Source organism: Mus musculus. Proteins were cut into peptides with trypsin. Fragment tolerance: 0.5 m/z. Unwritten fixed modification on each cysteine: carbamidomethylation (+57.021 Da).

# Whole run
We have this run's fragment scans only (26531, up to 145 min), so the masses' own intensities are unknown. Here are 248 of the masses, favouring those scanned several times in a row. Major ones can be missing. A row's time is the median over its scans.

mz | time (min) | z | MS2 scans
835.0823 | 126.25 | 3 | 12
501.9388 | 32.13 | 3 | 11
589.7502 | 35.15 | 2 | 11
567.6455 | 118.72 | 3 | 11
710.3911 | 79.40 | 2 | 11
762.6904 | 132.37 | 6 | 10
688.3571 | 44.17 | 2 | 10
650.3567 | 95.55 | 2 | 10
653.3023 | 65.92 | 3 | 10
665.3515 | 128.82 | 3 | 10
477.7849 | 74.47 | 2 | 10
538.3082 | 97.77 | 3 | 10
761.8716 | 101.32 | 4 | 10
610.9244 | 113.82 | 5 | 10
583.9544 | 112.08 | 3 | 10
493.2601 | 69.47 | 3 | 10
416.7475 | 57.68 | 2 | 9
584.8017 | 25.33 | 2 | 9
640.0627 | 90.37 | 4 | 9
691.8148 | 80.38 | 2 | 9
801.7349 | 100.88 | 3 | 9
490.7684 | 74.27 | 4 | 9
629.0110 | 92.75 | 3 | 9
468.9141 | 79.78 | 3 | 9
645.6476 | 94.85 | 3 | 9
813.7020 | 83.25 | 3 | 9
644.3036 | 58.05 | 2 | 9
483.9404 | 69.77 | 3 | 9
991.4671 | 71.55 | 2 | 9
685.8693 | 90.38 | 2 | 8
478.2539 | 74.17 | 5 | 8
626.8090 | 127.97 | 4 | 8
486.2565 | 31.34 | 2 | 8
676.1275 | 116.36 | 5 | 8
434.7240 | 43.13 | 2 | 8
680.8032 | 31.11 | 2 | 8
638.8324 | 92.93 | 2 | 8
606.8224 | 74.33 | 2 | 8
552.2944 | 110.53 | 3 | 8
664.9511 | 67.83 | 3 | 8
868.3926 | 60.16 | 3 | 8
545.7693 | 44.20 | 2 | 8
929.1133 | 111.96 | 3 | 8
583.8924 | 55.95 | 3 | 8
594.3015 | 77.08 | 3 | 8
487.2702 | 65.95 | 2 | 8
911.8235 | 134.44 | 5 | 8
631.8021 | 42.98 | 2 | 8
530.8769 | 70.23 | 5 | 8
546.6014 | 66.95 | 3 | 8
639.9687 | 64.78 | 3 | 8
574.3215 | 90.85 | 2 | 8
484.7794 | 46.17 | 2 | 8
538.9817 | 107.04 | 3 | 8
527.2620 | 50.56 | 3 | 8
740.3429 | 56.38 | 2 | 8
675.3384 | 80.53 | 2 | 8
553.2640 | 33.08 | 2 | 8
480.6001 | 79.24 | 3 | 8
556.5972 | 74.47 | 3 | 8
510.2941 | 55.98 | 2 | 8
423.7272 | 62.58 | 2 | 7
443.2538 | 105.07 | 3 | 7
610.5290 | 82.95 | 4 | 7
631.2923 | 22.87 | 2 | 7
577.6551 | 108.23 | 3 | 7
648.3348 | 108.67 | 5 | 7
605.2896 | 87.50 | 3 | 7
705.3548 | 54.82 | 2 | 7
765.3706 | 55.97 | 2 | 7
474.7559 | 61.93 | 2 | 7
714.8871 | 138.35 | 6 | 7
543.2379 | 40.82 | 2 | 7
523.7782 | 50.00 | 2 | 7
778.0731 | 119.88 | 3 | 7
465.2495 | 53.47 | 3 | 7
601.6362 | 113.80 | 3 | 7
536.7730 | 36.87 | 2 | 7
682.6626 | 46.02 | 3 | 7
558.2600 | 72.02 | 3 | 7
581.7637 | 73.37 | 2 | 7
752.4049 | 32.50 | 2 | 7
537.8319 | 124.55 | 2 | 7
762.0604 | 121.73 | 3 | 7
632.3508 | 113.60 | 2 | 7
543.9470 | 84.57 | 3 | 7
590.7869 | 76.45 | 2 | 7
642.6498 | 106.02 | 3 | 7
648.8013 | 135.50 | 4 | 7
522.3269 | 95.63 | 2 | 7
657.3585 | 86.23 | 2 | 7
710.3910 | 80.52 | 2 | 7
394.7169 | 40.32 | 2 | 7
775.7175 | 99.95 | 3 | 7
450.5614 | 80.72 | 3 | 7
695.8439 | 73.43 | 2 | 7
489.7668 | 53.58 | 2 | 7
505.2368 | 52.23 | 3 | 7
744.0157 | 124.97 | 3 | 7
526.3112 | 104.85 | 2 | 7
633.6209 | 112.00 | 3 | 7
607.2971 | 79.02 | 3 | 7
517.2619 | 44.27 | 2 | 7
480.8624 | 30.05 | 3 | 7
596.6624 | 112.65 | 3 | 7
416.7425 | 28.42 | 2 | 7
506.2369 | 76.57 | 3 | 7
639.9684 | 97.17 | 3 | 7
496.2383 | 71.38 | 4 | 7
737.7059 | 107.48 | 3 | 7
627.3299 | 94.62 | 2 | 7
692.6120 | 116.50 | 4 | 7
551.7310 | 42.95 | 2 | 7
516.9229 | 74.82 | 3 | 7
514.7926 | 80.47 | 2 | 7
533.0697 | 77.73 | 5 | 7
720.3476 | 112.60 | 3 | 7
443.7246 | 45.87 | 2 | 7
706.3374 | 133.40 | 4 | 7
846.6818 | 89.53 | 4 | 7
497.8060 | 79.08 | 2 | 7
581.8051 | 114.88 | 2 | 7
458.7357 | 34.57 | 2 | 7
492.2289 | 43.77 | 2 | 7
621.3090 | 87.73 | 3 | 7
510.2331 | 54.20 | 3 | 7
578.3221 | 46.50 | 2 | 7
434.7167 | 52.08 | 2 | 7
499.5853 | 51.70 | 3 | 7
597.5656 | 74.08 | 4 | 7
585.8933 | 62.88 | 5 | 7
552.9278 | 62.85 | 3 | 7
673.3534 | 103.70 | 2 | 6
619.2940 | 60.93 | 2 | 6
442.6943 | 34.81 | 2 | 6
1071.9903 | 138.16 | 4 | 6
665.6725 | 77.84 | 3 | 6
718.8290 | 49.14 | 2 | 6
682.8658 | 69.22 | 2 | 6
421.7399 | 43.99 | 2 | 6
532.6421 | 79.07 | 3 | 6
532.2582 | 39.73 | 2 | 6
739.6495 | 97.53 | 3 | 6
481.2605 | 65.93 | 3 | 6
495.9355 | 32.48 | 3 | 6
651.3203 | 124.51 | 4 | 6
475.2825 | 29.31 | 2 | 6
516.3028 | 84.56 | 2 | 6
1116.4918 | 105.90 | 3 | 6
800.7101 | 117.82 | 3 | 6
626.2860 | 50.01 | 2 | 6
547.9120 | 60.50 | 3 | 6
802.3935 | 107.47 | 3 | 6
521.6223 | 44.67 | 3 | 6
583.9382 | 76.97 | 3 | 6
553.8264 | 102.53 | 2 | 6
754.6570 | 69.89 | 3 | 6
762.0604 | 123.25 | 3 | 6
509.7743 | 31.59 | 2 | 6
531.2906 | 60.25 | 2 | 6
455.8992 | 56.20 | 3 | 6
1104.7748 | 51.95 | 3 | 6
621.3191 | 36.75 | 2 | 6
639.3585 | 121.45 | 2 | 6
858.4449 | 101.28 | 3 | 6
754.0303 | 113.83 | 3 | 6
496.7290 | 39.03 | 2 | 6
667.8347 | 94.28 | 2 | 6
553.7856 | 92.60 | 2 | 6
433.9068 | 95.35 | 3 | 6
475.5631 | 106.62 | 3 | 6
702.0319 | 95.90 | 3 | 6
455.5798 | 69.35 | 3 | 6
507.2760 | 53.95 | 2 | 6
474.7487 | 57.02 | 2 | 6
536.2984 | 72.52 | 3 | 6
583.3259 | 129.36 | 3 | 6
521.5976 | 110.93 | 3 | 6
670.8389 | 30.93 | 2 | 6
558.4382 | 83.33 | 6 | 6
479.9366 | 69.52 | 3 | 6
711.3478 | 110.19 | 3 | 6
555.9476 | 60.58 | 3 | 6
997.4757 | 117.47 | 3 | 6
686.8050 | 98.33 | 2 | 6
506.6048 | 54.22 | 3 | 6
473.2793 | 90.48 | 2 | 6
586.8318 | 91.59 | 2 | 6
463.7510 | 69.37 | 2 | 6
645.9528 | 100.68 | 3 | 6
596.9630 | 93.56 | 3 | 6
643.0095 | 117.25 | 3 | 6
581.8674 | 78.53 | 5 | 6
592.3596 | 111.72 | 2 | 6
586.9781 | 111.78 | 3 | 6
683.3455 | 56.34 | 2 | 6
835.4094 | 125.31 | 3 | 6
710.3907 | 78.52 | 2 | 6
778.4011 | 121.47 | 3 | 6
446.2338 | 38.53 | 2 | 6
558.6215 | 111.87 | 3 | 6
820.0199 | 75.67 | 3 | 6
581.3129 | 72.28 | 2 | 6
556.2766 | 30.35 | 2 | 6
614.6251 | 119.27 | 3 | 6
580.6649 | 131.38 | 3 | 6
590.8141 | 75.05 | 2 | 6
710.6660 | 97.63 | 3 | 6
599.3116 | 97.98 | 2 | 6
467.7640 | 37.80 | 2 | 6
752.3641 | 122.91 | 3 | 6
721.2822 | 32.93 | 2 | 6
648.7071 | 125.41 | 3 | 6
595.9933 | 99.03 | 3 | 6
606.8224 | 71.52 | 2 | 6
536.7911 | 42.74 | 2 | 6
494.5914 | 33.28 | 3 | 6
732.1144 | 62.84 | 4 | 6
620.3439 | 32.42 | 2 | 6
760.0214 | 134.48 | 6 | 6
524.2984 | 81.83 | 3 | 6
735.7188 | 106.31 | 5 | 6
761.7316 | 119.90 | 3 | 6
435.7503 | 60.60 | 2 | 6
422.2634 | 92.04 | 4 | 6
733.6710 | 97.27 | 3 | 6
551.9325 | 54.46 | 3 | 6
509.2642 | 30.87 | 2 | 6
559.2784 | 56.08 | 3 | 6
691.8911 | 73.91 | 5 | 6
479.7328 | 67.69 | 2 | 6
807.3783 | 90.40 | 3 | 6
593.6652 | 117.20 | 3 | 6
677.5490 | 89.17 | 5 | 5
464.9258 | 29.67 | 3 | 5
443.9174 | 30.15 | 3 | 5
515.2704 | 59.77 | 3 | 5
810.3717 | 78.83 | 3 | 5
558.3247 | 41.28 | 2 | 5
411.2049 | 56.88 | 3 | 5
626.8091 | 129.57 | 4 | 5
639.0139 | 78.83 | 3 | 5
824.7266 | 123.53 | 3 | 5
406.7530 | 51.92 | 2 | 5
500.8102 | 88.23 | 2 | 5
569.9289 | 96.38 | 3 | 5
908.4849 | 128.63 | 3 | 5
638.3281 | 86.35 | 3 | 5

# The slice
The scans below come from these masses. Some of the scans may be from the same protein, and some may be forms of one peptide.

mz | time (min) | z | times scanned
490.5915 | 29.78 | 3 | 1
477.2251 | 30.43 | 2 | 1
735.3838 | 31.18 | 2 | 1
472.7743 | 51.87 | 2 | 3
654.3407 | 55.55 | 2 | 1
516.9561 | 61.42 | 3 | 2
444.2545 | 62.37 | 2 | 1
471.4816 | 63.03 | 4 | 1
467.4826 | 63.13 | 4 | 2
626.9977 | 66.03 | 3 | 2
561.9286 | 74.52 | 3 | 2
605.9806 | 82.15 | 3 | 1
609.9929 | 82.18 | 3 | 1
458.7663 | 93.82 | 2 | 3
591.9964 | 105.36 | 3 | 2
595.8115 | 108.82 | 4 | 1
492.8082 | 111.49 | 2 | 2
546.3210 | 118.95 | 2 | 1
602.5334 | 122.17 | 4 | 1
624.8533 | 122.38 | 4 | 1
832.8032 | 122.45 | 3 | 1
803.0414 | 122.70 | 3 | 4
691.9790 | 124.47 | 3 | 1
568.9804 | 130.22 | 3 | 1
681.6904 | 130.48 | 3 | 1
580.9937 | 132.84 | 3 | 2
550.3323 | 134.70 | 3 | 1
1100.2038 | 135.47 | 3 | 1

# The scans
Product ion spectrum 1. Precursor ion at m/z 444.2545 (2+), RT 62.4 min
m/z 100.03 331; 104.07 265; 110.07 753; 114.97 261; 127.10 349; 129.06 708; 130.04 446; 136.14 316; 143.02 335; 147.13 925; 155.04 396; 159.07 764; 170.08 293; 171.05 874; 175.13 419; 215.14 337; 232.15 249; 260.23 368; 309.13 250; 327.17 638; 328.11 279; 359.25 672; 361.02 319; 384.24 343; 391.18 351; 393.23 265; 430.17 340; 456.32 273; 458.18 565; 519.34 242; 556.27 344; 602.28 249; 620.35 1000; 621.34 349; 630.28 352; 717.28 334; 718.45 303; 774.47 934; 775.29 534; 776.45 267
Best hit: LGPTQMLK, near certain, 99%
Protein: BPI fold-containing family B member 1 (Bpifb1, Q61114)
Labelled peaks:
* 104.07 = Imm-M
* 129.06 = y1-H2O
* 147.13 = y1
* 171.05 = b2
* 260.23 = y2
* 359.25 = y6 2+
* 391.18 = y3
* 519.34 = y4
* 602.28 = y5-H2O
* 620.35 = y5
* 621.34 = y5 13C
* 717.28 = y6
* 774.47 = y7
* 775.29 = y7 13C

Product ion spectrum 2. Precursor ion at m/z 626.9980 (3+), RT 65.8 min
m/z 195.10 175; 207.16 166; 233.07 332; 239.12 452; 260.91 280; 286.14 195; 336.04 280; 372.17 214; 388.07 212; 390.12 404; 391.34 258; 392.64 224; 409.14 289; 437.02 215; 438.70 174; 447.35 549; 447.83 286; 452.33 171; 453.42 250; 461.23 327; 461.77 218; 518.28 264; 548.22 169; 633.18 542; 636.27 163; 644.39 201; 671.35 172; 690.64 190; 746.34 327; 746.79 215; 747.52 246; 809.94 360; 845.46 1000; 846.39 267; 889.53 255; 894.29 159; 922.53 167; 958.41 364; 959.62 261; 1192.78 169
Best hit: IFTHSTPHIVLNEGSAR, near certain, 99%
Protein: BPI fold-containing family B member 1 (Bpifb1, Q61114)
Labelled peaks:
* 233.07 = a2
* 372.17 = y4-H2O
* 390.12 = y4
* 392.64 = b7 2+
* 452.33 = b8-H2O 2+
* 461.23 = b8 2+
* 548.22 = y10 2+
* 633.18 = y6
* 690.64 = y13 2+
* 746.34 = y7
* 809.94 = y15 2+
* 845.46 = y8
* 846.39 = y8 13C
* 958.41 = y9

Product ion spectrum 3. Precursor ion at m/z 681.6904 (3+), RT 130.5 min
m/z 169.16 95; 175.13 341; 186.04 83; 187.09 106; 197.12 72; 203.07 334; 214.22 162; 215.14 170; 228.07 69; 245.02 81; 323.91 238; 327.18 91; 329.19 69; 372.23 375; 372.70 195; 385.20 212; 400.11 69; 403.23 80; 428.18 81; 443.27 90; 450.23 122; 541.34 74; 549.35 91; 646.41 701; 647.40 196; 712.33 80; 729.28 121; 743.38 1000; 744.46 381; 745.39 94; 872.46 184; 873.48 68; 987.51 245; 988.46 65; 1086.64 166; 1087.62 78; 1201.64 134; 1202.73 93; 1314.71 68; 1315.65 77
Best hit: AMVTINVLDVDEPPVFQR, near certain, 99%
Protein: Cadherin-5 (Cdh5, P55284)
Labelled peaks:
* 175.13 = y1
* 186.04 = b2-NH3
* 203.07 = b2
* 323.91 = y5 2+
* 372.23 = y6 2+
* 385.20 = b4-H2O
* 403.23 = b4
* 450.23 = y3
* 549.35 = y4
* 646.41 = y5
* 647.40 = y5 13C
* 712.33 = b7-NH3
* 729.28 = b7
* 743.38 = y6
* 744.46 = y6 13C
* 872.46 = y7
* 873.48 = y7 13C
* 987.51 = y8
* 988.46 = y8 13C
* 1086.64 = y9
* 1087.62 = y9 13C
* 1201.64 = y10
* 1202.73 = y10 13C
* 1314.71 = y11

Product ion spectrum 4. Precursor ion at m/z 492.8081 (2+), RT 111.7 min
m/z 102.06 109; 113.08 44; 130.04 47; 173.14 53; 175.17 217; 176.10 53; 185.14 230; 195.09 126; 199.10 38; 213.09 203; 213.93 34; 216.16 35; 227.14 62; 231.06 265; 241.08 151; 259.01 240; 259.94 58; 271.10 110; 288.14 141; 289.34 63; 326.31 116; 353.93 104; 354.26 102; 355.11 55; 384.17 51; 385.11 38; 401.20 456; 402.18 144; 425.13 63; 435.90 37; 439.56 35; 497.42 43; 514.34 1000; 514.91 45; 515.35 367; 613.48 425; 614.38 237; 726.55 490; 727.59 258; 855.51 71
Best hit: EELVILLR, near certain, 99%
Protein: BPI fold-containing family B member 1 (Bpifb1, Q61114)
Labelled peaks:
* 102.06 = a1
* 175.17 = y1
* 231.06 = a2
* 241.08 = b2-H2O
* 259.01 = b2
* 271.10 = y2-NH3
* 288.14 = y2
* 354.26 = b3-H2O
* 384.17 = y3-NH3
* 401.20 = y3
* 402.18 = y3 13C
* 497.42 = y4-NH3
* 514.34 = y4
* 613.48 = y5
* 726.55 = y6
* 727.59 = y6 13C
* 855.51 = y7

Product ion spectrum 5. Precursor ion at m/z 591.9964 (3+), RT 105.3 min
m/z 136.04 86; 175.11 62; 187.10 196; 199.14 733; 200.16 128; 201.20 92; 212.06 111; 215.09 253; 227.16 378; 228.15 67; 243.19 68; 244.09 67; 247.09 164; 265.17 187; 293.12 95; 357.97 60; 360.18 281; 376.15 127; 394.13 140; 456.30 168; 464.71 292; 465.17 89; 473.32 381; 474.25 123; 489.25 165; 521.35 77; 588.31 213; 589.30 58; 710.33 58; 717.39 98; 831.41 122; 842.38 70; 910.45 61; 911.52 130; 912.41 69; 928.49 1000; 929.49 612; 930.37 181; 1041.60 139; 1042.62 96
Best hit: ILEYTLLPNEN[+0.9840]GKLR, very likely, 95%
Protein: BPI fold-containing family B member 1 (Bpifb1, Q61114)
Labelled peaks:
* 136.04 = Imm-Y
* 175.11 = y1
* 199.14 = a2
* 227.16 = b2
* 464.71 = y8 2+
* 473.32 = y4
* 474.25 = y4 13C
* 521.35 = y9 2+
* 588.31 = y5
* 589.30 = y5 13C
* 710.33 = y12 2+
* 717.39 = y6
* 831.41 = y7
* 910.45 = y8-H2O
* 928.49 = y8
* 929.49 = y8 13C
* 1041.60 = y9
* 1042.62 = y9 13C

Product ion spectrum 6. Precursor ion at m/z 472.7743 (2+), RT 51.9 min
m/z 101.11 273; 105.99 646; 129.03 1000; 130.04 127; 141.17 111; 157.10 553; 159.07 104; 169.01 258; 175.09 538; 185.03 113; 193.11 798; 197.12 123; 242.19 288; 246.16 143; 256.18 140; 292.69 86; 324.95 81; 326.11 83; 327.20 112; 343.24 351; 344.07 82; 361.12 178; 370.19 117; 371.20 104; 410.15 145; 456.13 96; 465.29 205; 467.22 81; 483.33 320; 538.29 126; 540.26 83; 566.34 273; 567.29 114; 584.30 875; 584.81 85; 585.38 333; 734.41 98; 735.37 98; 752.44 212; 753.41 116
Best hit: GALKLTPASS, near certain, 99%
Protein: BPI fold-containing family B member 1 (Bpifb1, Q61114)
Labelled peaks:
* 101.11 = a2
* 105.99 = y1
* 129.03 = b2
* 175.09 = y2-H2O
* 193.11 = y2
* 242.19 = b3
* 292.69 = b6 2+
* 361.12 = y4
* 370.19 = b4
* 465.29 = b5-H2O
* 483.33 = b5
* 566.34 = b6-H2O
* 584.30 = b6
* 734.41 = b8-H2O
* 735.37 = b8-NH3
* 752.44 = b8
* 753.41 = b8 13C

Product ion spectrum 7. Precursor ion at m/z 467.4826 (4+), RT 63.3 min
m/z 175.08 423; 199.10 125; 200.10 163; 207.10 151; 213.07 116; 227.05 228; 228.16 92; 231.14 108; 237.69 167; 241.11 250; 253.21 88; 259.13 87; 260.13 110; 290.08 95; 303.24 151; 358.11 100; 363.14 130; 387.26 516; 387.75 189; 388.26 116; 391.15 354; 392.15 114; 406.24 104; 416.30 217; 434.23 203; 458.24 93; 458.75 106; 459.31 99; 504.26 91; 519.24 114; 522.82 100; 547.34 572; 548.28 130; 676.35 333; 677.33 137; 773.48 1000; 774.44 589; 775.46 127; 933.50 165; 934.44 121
Best hit: AKAYLEEECPEMLKR, near certain, 99%
Protein: Zinc-alpha-2-glycoprotein (Azgp1, Q64726)
Labelled peaks:
* 175.08 = y1
* 200.10 = b2
* 253.21 = b3-H2O
* 303.24 = y2
* 387.26 = y6 2+
* 406.24 = a4
* 416.30 = y3
* 434.23 = b4
* 547.34 = y4 or b5
* 676.35 = y5 or b6
* 773.48 = y6
* 774.44 = y6 13C
* 933.50 = y7

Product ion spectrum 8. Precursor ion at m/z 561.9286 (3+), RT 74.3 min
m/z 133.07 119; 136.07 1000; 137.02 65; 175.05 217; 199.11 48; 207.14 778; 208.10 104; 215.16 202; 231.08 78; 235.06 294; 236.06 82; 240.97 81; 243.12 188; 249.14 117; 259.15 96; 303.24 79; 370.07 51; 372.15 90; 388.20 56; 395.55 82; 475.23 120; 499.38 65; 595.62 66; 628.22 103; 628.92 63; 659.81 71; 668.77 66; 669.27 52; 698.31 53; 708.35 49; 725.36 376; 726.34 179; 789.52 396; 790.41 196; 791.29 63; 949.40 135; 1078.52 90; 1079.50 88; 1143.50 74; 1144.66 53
Best hit: AYLEEECPEM[+15.9949]LKR, near certain, 99%
Protein: Zinc-alpha-2-glycoprotein (Azgp1, Q64726)
Labelled peaks:
* 136.07 = Imm-Y
* 175.05 = y1
* 207.14 = a2
* 235.06 = b2
* 303.24 = y2
* 395.55 = y6 2+
* 475.23 = y7 2+
* 659.81 = y10-H2O 2+
* 668.77 = y10 2+
* 725.36 = y11 2+
* 789.52 = y6
* 790.41 = y6 13C
* 949.40 = y7
* 1078.52 = y8

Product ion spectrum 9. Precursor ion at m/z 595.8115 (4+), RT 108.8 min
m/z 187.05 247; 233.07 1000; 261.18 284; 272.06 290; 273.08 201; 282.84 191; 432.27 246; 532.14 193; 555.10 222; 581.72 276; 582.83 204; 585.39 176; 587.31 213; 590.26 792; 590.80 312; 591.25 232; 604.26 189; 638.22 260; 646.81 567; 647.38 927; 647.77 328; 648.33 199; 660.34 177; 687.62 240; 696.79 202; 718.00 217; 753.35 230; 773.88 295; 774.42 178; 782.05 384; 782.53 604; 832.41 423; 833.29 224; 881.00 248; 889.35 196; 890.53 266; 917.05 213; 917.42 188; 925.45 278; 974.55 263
Best hit: IFGVDANTGNVLAYERLDREK, near certain, 99%
Protein: Cadherin-5 (Cdh5, P55284)
Labelled peaks:
* 233.07 = a2
* 261.18 = b2
* 432.27 = y3
* 532.14 = b5
* 585.39 = b6-H2O
* 590.26 = y9 2+
* 646.81 = y10 2+
* 660.34 = y5
* 687.62 = y11-H2O 2+
* 753.35 = y12 2+
* 782.05 = y13 2+
* 832.41 = y14 2+
* 889.35 = y15 2+
* 917.42 = b17 2+
* 925.45 = y16 2+

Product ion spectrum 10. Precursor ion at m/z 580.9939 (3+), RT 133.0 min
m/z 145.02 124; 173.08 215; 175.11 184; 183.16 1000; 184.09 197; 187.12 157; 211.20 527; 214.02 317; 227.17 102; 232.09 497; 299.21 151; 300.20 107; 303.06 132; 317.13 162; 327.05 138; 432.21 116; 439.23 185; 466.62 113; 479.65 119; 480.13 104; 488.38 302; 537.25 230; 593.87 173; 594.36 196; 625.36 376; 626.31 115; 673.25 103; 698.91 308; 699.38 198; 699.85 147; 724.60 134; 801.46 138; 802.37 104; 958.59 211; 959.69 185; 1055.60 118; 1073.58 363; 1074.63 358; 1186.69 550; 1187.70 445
Best hit: SGSIPILDSFVHTVLR, near certain, 99%
Protein: BPI fold-containing family B member 1 (Bpifb1, Q61114)
Labelled peaks:
* 145.02 = b2
* 173.08 = b4 2+
* 175.11 = y1
* 214.02 = b3-H2O
* 232.09 = b3
* 466.62 = y12 3+
* 479.65 = y8 2+
* 488.38 = y4
* 537.25 = y9 2+ or b6-H2O
* 593.87 = y10 2+
* 625.36 = y5
* 626.31 = y5 13C
* 698.91 = y12 2+
* 724.60 = y6
* 958.59 = y8
* 1055.60 = y9-H2O
* 1073.58 = y9
* 1186.69 = y10
* 1187.70 = y10 13C

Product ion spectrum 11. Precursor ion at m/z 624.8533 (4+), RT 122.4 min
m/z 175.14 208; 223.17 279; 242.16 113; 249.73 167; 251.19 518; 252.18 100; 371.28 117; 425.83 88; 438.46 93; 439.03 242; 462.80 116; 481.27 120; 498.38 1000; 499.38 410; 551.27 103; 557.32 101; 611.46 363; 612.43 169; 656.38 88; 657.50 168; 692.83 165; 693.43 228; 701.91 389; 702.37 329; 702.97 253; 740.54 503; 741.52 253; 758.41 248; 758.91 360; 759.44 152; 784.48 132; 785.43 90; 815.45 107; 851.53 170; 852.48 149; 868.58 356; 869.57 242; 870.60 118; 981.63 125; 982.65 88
Best hit: HLTQALKDHDATAILQELPLLR, very likely, 90%
Protein: BPI fold-containing family B member 1 (Bpifb1, Q61114)
Labelled peaks:
* 175.14 = y1
* 223.17 = a2
* 249.73 = y4 2+
* 251.19 = b2
* 498.38 = y4
* 499.38 = y4 13C
* 551.27 = b5
* 611.46 = y5
* 612.43 = y5 13C
* 657.50 = b12-H2O 2+
* 701.91 = b13 2+
* 740.54 = y6
* 741.52 = y6 13C
* 758.41 = b14 2+
* 851.53 = y7-NH3
* 868.58 = y7
* 869.57 = y7 13C
* 981.63 = y8
* 982.65 = y8 13C

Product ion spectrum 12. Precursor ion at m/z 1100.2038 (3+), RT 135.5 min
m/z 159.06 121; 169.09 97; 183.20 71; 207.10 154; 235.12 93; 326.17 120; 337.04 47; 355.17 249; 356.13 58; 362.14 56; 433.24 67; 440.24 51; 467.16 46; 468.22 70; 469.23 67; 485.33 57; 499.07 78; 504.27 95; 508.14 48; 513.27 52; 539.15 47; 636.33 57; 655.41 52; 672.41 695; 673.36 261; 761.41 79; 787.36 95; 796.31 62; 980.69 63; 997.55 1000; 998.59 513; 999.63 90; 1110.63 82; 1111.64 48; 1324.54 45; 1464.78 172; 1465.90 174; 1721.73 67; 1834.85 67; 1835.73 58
Best hit: YAYDGEDFIEFNKEIPAWIPLDPAAANTK, very likely, 90%
Protein: Zinc-alpha-2-glycoprotein (Azgp1, Q64726)
Labelled peaks:
* 159.06 = Imm-W
* 207.10 = a2
* 235.12 = b2
* 362.14 = y3
* 433.24 = y4
* 504.27 = y5
* 513.27 = b4
* 655.41 = y7-NH3
* 672.41 = y7
* 673.36 = y7 13C
* 787.36 = y8
* 796.31 = b7-H2O
* 997.55 = y10
* 998.59 = y10 13C
* 1110.63 = y11
* 1111.64 = y11 13C
* 1464.78 = y14
* 1465.90 = y14 13C
* 1721.73 = b14
* 1834.85 = b15
* 1835.73 = b15 13C

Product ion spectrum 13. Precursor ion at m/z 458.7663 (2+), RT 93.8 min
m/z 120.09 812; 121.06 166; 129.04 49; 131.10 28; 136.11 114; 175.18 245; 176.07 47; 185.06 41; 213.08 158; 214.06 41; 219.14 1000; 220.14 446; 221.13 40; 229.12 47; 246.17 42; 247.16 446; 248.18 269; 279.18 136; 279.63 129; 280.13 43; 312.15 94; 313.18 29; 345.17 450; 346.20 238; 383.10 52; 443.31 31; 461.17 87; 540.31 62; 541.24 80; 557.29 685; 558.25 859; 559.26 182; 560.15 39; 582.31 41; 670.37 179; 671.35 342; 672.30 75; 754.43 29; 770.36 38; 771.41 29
Best hit: FVIPDVAR, near certain, 99%
Protein: BPI fold-containing family B member 1 (Bpifb1, Q61114)
Labelled peaks:
* 175.18 = y1
* 219.14 = a2
* 246.17 = y2
* 247.16 = b2
* 279.18 = y5 2+
* 345.17 = y3
* 443.31 = y4-NH3
* 540.31 = y5-NH3
* 557.29 = y5
* 670.37 = y6
* 671.35 = b6
* 672.30 = b6 13C

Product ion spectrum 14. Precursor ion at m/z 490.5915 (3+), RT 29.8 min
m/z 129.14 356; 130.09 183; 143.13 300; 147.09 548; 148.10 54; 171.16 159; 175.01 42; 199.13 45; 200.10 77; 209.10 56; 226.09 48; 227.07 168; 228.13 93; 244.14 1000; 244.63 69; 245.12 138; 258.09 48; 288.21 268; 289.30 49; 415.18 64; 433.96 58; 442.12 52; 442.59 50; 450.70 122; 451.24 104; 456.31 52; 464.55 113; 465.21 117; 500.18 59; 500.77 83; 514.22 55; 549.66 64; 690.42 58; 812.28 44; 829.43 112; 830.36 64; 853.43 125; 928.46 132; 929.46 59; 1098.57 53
Best hit: KVKDENN[+0.9840]VVAQPQ, toss-up, 60%; else KVKDEN[+0.9840]NVVAQPQ, long shot, 35%
Same sequence; the site is what is uncertain.
Protein: Zinc-alpha-2-glycoprotein (Azgp1, Q64726)
Labelled peaks, assuming the first:
* 129.14 = y1-H2O
* 147.09 = y1
* 200.10 = a2
* 226.09 = y2-H2O
* 227.07 = y2-NH3
* 244.14 = y2
* 415.18 = b7 2+
* 465.21 = b8 2+
* 514.22 = b9 2+
* 549.66 = b10 2+
* 829.43 = b7
* 830.36 = b7 13C
* 853.43 = y8-NH3
* 928.46 = b8
* 929.46 = b8 13C
* 1098.57 = b10

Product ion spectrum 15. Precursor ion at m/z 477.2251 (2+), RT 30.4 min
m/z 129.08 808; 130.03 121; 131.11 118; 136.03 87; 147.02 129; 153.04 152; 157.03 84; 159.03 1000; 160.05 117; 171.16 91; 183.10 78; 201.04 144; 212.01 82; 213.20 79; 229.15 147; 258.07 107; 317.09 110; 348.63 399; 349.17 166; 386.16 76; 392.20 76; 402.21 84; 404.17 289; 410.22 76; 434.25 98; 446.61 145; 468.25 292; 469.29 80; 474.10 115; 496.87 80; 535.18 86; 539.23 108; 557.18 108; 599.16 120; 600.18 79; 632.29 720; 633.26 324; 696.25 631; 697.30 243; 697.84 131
Best hit: TGVPMSM[+15.9949]SK, very likely, 85%; else TGVPM[+15.9949]SMSK, long shot, 10%
Same sequence; the site is what is uncertain.
Protein: BPI fold-containing family B member 1 (Bpifb1, Q61114)
Labelled peaks, assuming the first:
* 129.08 = y1-H2O
* 147.02 = y1
* 159.03 = b2
* 258.07 = b3
* 348.63 = y6 2+
* 599.16 = y5
* 696.25 = y6
* 697.30 = y6 13C

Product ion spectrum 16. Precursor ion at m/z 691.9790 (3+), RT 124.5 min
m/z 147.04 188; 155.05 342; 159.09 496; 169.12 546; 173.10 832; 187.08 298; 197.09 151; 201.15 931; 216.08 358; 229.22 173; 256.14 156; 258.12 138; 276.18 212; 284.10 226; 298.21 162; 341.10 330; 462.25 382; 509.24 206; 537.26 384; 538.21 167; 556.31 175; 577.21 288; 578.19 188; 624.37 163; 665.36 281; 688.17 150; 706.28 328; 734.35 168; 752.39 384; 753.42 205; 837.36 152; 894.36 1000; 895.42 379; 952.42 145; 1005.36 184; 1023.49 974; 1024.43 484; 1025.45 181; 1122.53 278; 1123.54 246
Best hit: AEPVGPWSQVEGMEDWEK, near certain, 99%
Protein: Zinc-alpha-2-glycoprotein (Azgp1, Q64726)
Labelled peaks:
* 147.04 = y1
* 159.09 = Imm-W
* 173.10 = a2
* 201.15 = b2
* 258.12 = y2-H2O
* 276.18 = y2
* 298.21 = b3
* 462.25 = y3
* 577.21 = y4
* 706.28 = y5
* 837.36 = y6
* 894.36 = y7
* 895.42 = y7 13C
* 952.42 = b9
* 1005.36 = y8-H2O
* 1023.49 = y8
* 1024.43 = y8 13C
* 1122.53 = y9
* 1123.54 = y9 13C

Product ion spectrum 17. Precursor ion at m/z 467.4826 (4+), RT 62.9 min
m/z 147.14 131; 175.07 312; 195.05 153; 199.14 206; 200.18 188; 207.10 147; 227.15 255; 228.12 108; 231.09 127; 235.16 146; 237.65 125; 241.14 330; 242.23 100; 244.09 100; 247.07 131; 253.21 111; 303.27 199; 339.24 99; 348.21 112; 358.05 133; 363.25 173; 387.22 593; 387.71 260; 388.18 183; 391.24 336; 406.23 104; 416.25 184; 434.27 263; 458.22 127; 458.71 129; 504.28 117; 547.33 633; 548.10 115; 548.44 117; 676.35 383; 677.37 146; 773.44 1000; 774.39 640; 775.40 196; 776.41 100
Same precursor as scan 7 and at about the same time. Shared peaks include scan 7's b4, y1, y2, y3, y6 and y6 2+.
Best hit: AKAYLEEECPEMLKR, near certain, 99%
Protein: Zinc-alpha-2-glycoprotein (Azgp1, Q64726)
Labelled peaks:
* 175.07 = y1
* 253.21 = b3-H2O
* 303.27 = y2
* 387.22 = y6 2+
* 406.23 = a4
* 416.25 = y3
* 434.27 = b4
* 547.33 = y4 or b5
* 676.35 = y5 or b6
* 773.44 = y6
* 774.39 = y6 13C

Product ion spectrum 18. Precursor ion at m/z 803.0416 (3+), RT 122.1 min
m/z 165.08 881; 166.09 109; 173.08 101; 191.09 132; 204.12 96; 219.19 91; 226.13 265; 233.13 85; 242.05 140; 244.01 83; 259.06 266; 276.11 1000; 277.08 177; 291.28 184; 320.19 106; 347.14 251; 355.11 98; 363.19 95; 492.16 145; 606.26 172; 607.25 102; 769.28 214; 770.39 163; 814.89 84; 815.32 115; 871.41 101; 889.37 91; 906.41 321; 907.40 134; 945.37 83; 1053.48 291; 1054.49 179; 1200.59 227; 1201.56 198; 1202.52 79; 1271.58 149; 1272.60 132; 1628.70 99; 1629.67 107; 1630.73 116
Best hit: FQATAFLNDQAFFHYNSNSGK, near certain, 99%
Protein: Zinc-alpha-2-glycoprotein (Azgp1, Q64726)
Labelled peaks:
* 165.08 = b3-H2O 2+ or y5 3+
* 204.12 = y2
* 259.06 = b2-NH3
* 276.11 = b2
* 291.28 = y3
* 347.14 = b3
* 492.16 = y5
* 606.26 = y6
* 769.28 = y7
* 815.32 = y14 2+
* 871.41 = y15 2+
* 889.37 = y8-NH3
* 906.41 = y8
* 907.40 = y8 13C
* 945.37 = y16 2+
* 1053.48 = y9
* 1054.49 = y9 13C
* 1200.59 = y10
* 1201.56 = y10 13C
* 1271.58 = y11
* 1272.60 = y11 13C
* 1628.70 = y14
* 1629.67 = y14 13C

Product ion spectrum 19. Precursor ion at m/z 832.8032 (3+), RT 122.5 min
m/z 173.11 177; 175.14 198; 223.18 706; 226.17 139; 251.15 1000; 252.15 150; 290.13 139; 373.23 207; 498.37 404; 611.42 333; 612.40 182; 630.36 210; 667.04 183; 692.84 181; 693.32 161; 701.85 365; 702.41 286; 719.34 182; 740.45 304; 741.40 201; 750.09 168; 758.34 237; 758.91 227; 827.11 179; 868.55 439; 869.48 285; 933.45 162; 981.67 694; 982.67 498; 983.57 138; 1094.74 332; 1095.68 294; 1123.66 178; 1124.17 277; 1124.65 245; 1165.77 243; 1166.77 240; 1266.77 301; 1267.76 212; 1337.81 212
The same neutral mass as scan 11, at another charge and at about the same time. Recurring here: scan 11's b13 2+, b14 2+, y1, y4, y5, y6, y7 and y8.
Best hit: HLTQALKDHDATAILQELPLLR, near certain, 99%
Protein: BPI fold-containing family B member 1 (Bpifb1, Q61114)
Labelled peaks:
* 175.14 = y1
* 223.18 = a2
* 251.15 = b2
* 498.37 = y4
* 611.42 = y5
* 692.84 = b13-H2O 2+
* 701.85 = b13 2+
* 740.45 = y6
* 758.34 = b14 2+
* 827.11 = precursor-H2O 3+
* 868.55 = y7
* 869.48 = y7 13C
* 981.67 = y8
* 982.67 = y8 13C
* 1094.74 = y9
* 1123.66 = y20 2+
* 1165.77 = y10
* 1266.77 = y11
* 1267.76 = y11 13C
* 1337.81 = y12

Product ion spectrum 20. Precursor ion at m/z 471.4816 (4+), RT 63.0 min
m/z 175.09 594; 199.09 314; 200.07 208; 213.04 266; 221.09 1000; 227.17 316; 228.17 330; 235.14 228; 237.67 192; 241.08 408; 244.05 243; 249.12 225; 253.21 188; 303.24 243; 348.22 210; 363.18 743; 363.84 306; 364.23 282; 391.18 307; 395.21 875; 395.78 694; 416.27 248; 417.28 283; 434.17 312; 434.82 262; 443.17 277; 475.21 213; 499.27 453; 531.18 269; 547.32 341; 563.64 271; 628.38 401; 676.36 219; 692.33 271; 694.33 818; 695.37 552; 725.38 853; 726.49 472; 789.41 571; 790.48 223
Relative to scan 7, this peptide measures about 16.00 Da heavier. Shared peaks include that scan's b4, y1, y2 and y3. Shifted by that mass: that scan's y6 to 789.41.
Best hit: AKAYLEEECPEM[+15.9949]LKR, near certain, 99%
Protein: Zinc-alpha-2-glycoprotein (Azgp1, Q64726)
Labelled peaks:
* 175.09 = y1
* 253.21 = b3-H2O
* 303.24 = y2
* 416.27 = y3
* 417.28 = b4-NH3
* 434.17 = b4
* 475.21 = y7 2+
* 531.18 = y8-NH3 2+ or y8-H2O 2+
* 547.32 = b5
* 676.36 = b6
* 692.33 = y5
* 725.38 = y11 2+
* 789.41 = y6
* 790.48 = y6 13C

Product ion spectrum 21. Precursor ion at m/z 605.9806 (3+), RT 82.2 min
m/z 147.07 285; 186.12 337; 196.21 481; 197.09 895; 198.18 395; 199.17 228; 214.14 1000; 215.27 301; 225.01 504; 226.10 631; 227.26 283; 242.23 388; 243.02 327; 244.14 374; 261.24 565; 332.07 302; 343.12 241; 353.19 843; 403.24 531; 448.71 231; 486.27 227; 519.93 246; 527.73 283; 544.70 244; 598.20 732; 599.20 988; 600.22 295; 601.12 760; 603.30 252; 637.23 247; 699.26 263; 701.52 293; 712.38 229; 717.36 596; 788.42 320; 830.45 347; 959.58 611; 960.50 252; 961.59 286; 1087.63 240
Best hit: QLQMDIKEINAEAANK, near certain, 99%
Protein: BPI fold-containing family B member 1 (Bpifb1, Q61114)
Labelled peaks:
* 147.07 = y1
* 214.14 = a2
* 242.23 = b2
* 261.24 = y2
* 332.07 = y3
* 403.24 = y4
* 544.70 = y10 2+
* 601.12 = y11 2+
* 603.30 = y6
* 699.26 = y7-H2O
* 701.52 = a6
* 712.38 = b6-NH3
* 717.36 = y7
* 830.45 = y8
* 959.58 = y9
* 960.50 = y9 13C
* 1087.63 = y10

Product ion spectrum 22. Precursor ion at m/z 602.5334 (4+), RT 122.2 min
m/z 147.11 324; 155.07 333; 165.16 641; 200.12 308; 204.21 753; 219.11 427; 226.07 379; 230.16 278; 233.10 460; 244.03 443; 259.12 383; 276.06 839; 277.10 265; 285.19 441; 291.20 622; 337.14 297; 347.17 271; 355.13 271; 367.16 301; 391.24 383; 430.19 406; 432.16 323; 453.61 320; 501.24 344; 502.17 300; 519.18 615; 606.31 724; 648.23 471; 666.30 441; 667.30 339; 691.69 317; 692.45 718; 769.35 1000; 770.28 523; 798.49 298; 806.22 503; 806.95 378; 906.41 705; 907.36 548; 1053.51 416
The same neutral mass as scan 18, in a different charge state and at about the same time. Shared peaks include scan 18's b2, b3, y2, y3, y6, y7, y8 and y9.
Best hit: FQATAFLNDQAFFHYNSNSGK, near certain, 99%
Protein: Zinc-alpha-2-glycoprotein (Azgp1, Q64726)
Labelled peaks:
* 147.11 = y1
* 204.21 = y2
* 259.12 = b2-NH3
* 276.06 = b2
* 291.20 = y3
* 347.17 = b3
* 430.19 = b4-H2O
* 501.24 = b5-H2O
* 519.18 = b5
* 606.31 = y6
* 666.30 = b6
* 769.35 = y7
* 770.28 = y7 13C
* 906.41 = y8
* 1053.51 = y9

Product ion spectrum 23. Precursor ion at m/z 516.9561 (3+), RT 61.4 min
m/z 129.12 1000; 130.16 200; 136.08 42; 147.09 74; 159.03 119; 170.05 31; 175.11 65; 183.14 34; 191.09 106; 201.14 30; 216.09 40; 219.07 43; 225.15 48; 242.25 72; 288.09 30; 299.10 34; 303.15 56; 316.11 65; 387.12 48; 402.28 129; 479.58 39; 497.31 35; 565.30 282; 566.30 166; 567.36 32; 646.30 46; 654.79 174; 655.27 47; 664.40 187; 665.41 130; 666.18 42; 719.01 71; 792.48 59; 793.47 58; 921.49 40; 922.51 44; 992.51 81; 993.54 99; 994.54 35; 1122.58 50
Best hit: LKWEAEKVYVQR, near certain, 99%
Protein: Zinc-alpha-2-glycoprotein (Azgp1, Q64726)
Labelled peaks:
* 129.12 = y3-NH3 3+ or y3-H2O 3+
* 136.08 = Imm-Y
* 159.03 = Imm-W
* 175.11 = y1
* 225.15 = b2-NH3
* 242.25 = b2
* 303.15 = y2
* 402.28 = y3
* 565.30 = y4
* 654.79 = y10 2+
* 664.40 = y5
* 792.48 = y6
* 921.49 = y7
* 992.51 = y8

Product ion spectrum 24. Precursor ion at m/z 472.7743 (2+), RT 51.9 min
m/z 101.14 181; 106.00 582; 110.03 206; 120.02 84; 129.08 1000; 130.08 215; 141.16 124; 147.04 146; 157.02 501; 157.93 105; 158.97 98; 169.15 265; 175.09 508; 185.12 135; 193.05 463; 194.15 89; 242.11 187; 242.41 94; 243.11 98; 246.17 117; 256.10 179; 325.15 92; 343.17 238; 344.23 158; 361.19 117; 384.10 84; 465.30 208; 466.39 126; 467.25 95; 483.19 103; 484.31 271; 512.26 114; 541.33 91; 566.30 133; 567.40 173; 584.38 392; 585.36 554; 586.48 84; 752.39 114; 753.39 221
Same precursor as scan 6 and at about the same time. Recurring here: scan 6's b2, b3, b5, b6, b8, y1, y2 and y4.
Best hit: GALKLTPASS, near certain, 99%
Protein: BPI fold-containing family B member 1 (Bpifb1, Q61114)
Labelled peaks:
* 101.14 = a2
* 106.00 = y1
* 129.08 = b2
* 175.09 = y2-H2O
* 193.05 = y2
* 242.11 = b3
* 343.17 = y4-H2O or y7-H2O 2+
* 361.19 = y4
* 465.30 = b5-H2O
* 483.19 = b5
* 566.30 = b6-H2O
* 567.40 = b6-NH3
* 584.38 = b6
* 752.39 = b8

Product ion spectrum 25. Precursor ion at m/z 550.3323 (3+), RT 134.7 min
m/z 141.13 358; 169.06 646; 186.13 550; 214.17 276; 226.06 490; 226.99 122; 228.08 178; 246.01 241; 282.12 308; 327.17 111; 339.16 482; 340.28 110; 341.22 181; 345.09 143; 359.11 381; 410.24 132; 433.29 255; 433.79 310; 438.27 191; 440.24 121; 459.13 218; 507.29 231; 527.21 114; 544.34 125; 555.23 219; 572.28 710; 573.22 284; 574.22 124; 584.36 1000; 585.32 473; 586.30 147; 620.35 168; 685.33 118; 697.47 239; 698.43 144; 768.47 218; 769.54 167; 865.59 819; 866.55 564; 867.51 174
Best hit: NVMNLLVPALPQIVK, near certain, 99%
Protein: BPI fold-containing family B member 1 (Bpifb1, Q61114)
Labelled peaks:
* 186.13 = a2
* 214.17 = b2
* 228.08 = y2-H2O
* 246.01 = y2
* 327.17 = b3-H2O
* 341.22 = y3-H2O
* 345.09 = b3
* 359.11 = y3
* 433.29 = y8 2+
* 459.13 = b4
* 555.23 = b5-NH3
* 572.28 = b5
* 573.22 = b5 13C
* 584.36 = y5
* 585.32 = y5 13C
* 685.33 = b6
* 697.47 = y6
* 768.47 = y7
* 865.59 = y8
* 866.55 = y8 13C

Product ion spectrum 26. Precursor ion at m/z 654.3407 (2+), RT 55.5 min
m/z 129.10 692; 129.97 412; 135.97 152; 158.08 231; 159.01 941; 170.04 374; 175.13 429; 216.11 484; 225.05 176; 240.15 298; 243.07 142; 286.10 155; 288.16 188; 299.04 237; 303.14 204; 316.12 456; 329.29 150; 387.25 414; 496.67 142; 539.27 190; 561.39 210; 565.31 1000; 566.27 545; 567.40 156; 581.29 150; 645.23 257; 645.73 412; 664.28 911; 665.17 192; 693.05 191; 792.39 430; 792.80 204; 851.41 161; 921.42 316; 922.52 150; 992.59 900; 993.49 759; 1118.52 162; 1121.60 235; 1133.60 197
Compared with scan 23, this peptide measures about 241.18 Da lighter. The peaks in common include scan 23's y1, y2, y4, y5, y6, y7 and y8.
Best hit: WEAEKVYVQR, near certain, 99%
Protein: Zinc-alpha-2-glycoprotein (Azgp1, Q64726)
Labelled peaks:
* 135.97 = Imm-Y
* 158.08 = y1-NH3
* 175.13 = y1
* 286.10 = y2-NH3
* 288.16 = a2
* 303.14 = y2
* 316.12 = b2
* 387.25 = b3
* 496.67 = y8 2+
* 561.39 = y9 2+
* 565.31 = y4
* 645.73 = precursor-H2O 2+
* 664.28 = y5
* 665.17 = y5 13C
* 792.39 = y6
* 921.42 = y7
* 922.52 = y7 13C
* 992.59 = y8
* 1121.60 = y9
* 1133.60 = b9

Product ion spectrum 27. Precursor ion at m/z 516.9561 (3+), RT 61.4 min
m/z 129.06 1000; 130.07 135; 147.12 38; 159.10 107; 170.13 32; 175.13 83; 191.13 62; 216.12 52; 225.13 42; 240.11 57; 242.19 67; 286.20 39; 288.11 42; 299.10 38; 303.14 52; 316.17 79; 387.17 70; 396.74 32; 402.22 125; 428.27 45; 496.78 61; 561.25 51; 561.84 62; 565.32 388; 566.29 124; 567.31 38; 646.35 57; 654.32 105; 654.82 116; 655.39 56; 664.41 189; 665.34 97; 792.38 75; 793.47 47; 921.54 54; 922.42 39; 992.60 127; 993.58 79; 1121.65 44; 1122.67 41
Same precursor as scan 23 and at about the same time. The peaks in common include that scan's y2, y3, y4, y5, y6, y7, y8 and y10 2+.
Best hit: LKWEAEKVYVQR, near certain, 99%
Protein: Zinc-alpha-2-glycoprotein (Azgp1, Q64726)
Labelled peaks:
* 159.10 = Imm-W
* 175.13 = y1
* 225.13 = b2-NH3
* 242.19 = b2
* 286.20 = y2-NH3
* 303.14 = y2
* 396.74 = y6 2+
* 402.22 = y3
* 428.27 = b3
* 496.78 = y8 2+
* 561.25 = y9 2+
* 565.32 = y4
* 566.29 = y4 13C
* 646.35 = y5-H2O
* 654.82 = y10 2+
* 664.41 = y5
* 665.34 = y5 13C
* 792.38 = y6
* 793.47 = y6 13C
* 921.54 = y7
* 922.42 = y7 13C
* 992.60 = y8
* 993.58 = y8 13C
* 1121.65 = y9

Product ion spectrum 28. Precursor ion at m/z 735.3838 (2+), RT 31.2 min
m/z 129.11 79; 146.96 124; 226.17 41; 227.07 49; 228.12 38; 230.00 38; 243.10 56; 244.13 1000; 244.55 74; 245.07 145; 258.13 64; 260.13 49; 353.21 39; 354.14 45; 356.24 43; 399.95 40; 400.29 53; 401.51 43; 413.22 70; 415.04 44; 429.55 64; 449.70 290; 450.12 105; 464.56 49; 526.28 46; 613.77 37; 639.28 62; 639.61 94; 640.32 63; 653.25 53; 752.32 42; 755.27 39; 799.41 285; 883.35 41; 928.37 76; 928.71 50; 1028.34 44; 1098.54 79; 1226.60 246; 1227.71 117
Best hit: KVKDEN[+0.9840]NVVAQPQ, likely, 65%; else KVKDENN[+0.9840]VVAQPQ, long shot, 30%
Same sequence; the site is what is uncertain.
Protein: Zinc-alpha-2-glycoprotein (Azgp1, Q64726)
Labelled peaks, assuming the first:
* 129.11 = y1-H2O
* 146.96 = y1
* 226.17 = y2-H2O
* 227.07 = y2-NH3
* 244.13 = y2
* 354.14 = y3-H2O
* 356.24 = b3
* 755.27 = y7
* 928.37 = b8
* 1098.54 = b10
* 1226.60 = b11
* 1227.71 = b11 13C

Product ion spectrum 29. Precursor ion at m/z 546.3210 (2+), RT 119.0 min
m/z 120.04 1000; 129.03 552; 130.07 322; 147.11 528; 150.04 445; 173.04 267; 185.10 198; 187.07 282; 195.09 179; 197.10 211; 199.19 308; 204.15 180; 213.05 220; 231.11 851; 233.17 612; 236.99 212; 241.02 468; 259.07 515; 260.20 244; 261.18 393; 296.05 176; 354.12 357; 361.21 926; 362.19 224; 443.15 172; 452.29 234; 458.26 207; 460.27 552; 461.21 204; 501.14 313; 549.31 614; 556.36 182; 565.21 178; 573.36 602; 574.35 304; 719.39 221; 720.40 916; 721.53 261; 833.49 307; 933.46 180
Best hit: EEIFLVTLK, near certain, 99%
Protein: Zinc-alpha-2-glycoprotein (Azgp1, Q64726)
Labelled peaks:
* 120.04 = Imm-F
* 129.03 = y1-H2O
* 147.11 = y1
* 231.11 = a2
* 241.02 = b2-H2O
* 259.07 = b2
* 260.20 = y2
* 354.12 = b3-H2O
* 361.21 = y3
* 362.19 = y3 13C
* 460.27 = y4
* 461.21 = y4 13C
* 556.36 = y5-NH3
* 573.36 = y5
* 574.35 = y5 13C
* 720.40 = y6
* 721.53 = y6 13C
* 833.49 = y7

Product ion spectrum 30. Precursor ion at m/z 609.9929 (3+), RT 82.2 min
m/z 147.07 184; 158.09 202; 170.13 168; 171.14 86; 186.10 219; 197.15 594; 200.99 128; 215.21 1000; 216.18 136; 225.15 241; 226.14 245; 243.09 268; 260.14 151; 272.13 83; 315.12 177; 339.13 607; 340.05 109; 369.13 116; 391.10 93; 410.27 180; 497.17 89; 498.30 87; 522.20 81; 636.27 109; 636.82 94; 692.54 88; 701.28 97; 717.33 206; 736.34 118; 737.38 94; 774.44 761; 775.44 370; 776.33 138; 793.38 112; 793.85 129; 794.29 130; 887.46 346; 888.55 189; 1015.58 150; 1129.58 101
Relative to scan 1, this peptide measures about 940.46 Da heavier. Shared peaks include that scan's y1, y2, y3, y6 and y7.
Best hit: EINAEAANKLGPTQMLK, near certain, 99%
Protein: BPI fold-containing family B member 1 (Bpifb1, Q61114)
Labelled peaks:
* 147.07 = y1
* 215.21 = a2
* 225.15 = b2-H2O
* 243.09 = b2
* 260.14 = y2
* 339.13 = b3-H2O or y9 3+
* 391.10 = y3
* 636.27 = y12 2+
* 701.28 = y13 2+
* 717.33 = y6
* 736.34 = y14 2+
* 774.44 = y7
* 775.44 = y7 13C
* 793.85 = y15 2+
* 887.46 = y8
* 888.55 = y8 13C
* 1015.58 = y9
* 1129.58 = y10

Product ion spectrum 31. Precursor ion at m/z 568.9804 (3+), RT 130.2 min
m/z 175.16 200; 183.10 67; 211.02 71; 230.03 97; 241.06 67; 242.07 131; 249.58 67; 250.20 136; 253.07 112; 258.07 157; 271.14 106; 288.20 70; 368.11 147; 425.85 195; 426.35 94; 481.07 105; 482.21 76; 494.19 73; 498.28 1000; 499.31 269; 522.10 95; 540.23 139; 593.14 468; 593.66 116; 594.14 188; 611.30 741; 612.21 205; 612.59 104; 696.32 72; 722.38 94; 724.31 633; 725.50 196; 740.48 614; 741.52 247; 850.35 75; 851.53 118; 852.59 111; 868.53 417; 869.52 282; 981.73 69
Relative to scan 11, the neutral mass is about 791.46 Da lighter. Shared peaks include that scan's y1, y4, y4 2+, y6, y7 and y8.
Best hit: DHDATAILQELPLLR, near certain, 99%
Protein: BPI fold-containing family B member 1 (Bpifb1, Q61114)
Labelled peaks:
* 175.16 = y1
* 249.58 = y4 2+
* 253.07 = b2
* 288.20 = y2
* 368.11 = b3
* 425.85 = y7-H2O 2+
* 498.28 = y4
* 499.31 = y4 13C
* 522.10 = b5-H2O
* 540.23 = b5
* 593.14 = b6-H2O
* 611.30 = b6 or y5
* 696.32 = a7
* 722.38 = y6-H2O
* 724.31 = b7
* 725.50 = b7 13C
* 740.48 = y6
* 741.52 = y6 13C
* 851.53 = y7-NH3
* 868.53 = y7
* 869.52 = y7 13C
* 981.73 = y8

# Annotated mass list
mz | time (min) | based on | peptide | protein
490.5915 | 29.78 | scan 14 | KVKDENN[+0.9840]VVAQPQ (site uncertain) | Azgp1
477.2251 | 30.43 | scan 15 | TGVPMSM[+15.9949]SK (site uncertain) | Bpifb1
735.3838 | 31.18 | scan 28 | KVKDEN[+0.9840]NVVAQPQ (site uncertain) | Azgp1
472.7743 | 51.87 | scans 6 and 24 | GALKLTPASS | Bpifb1
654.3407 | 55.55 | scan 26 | WEAEKVYVQR | Azgp1
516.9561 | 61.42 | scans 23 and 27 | LKWEAEKVYVQR | Azgp1
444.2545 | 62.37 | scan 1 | LGPTQMLK | Bpifb1
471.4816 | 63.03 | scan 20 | AKAYLEEECPEM[+15.9949]LKR | Azgp1
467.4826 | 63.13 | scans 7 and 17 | AKAYLEEECPEMLKR | Azgp1
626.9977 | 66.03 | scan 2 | IFTHSTPHIVLNEGSAR | Bpifb1
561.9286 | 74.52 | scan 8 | AYLEEECPEM[+15.9949]LKR | Azgp1
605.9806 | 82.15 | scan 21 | QLQMDIKEINAEAANK | Bpifb1
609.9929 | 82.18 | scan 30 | EINAEAANKLGPTQMLK | Bpifb1
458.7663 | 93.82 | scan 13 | FVIPDVAR | Bpifb1
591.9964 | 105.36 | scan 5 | ILEYTLLPNEN[+0.9840]GKLR | Bpifb1
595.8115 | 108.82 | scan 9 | IFGVDANTGNVLAYERLDREK | Cdh5
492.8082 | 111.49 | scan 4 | EELVILLR | Bpifb1
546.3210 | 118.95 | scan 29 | EEIFLVTLK | Azgp1
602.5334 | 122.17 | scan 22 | FQATAFLNDQAFFHYNSNSGK | Azgp1
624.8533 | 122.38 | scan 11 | HLTQALKDHDATAILQELPLLR | Bpifb1
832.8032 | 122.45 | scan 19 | HLTQALKDHDATAILQELPLLR | Bpifb1
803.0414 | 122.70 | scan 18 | FQATAFLNDQAFFHYNSNSGK | Azgp1
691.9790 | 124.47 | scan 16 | AEPVGPWSQVEGMEDWEK | Azgp1
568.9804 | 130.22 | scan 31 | DHDATAILQELPLLR | Bpifb1
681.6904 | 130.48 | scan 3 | AMVTINVLDVDEPPVFQR | Cdh5
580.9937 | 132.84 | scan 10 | SGSIPILDSFVHTVLR | Bpifb1
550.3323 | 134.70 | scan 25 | NVMNLLVPALPQIVK | Bpifb1
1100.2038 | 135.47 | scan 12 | YAYDGEDFIEFNKEIPAWIPLDPAAANTK | Azgp1

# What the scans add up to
- Scans 1, 2, 4, 5, 6, 10, 11, 13, 15, 19, 21, 24, 25, 30 and 31: 13 peptides of BPI fold-containing family B member 1 (Bpifb1, Q61114). These scans cover residues 39-60, 66-81, 182-196, 299-355, 428-451 and 465-474 of its 474 residues.
- Scans 3 and 9: 2 peptides of Cadherin-5 (Cdh5, P55284). These scans cover residues 90-110 and 356-373 of its 784 residues.
- Scans 7, 8, 12, 14, 16, 17, 18, 20, 22, 23, 26, 27, 28 and 29: 9 peptides of Zinc-alpha-2-glycoprotein (Azgp1, Q64726). These scans cover residues 42-80, 89-97, 132-187 and 295-307 of its 307 residues.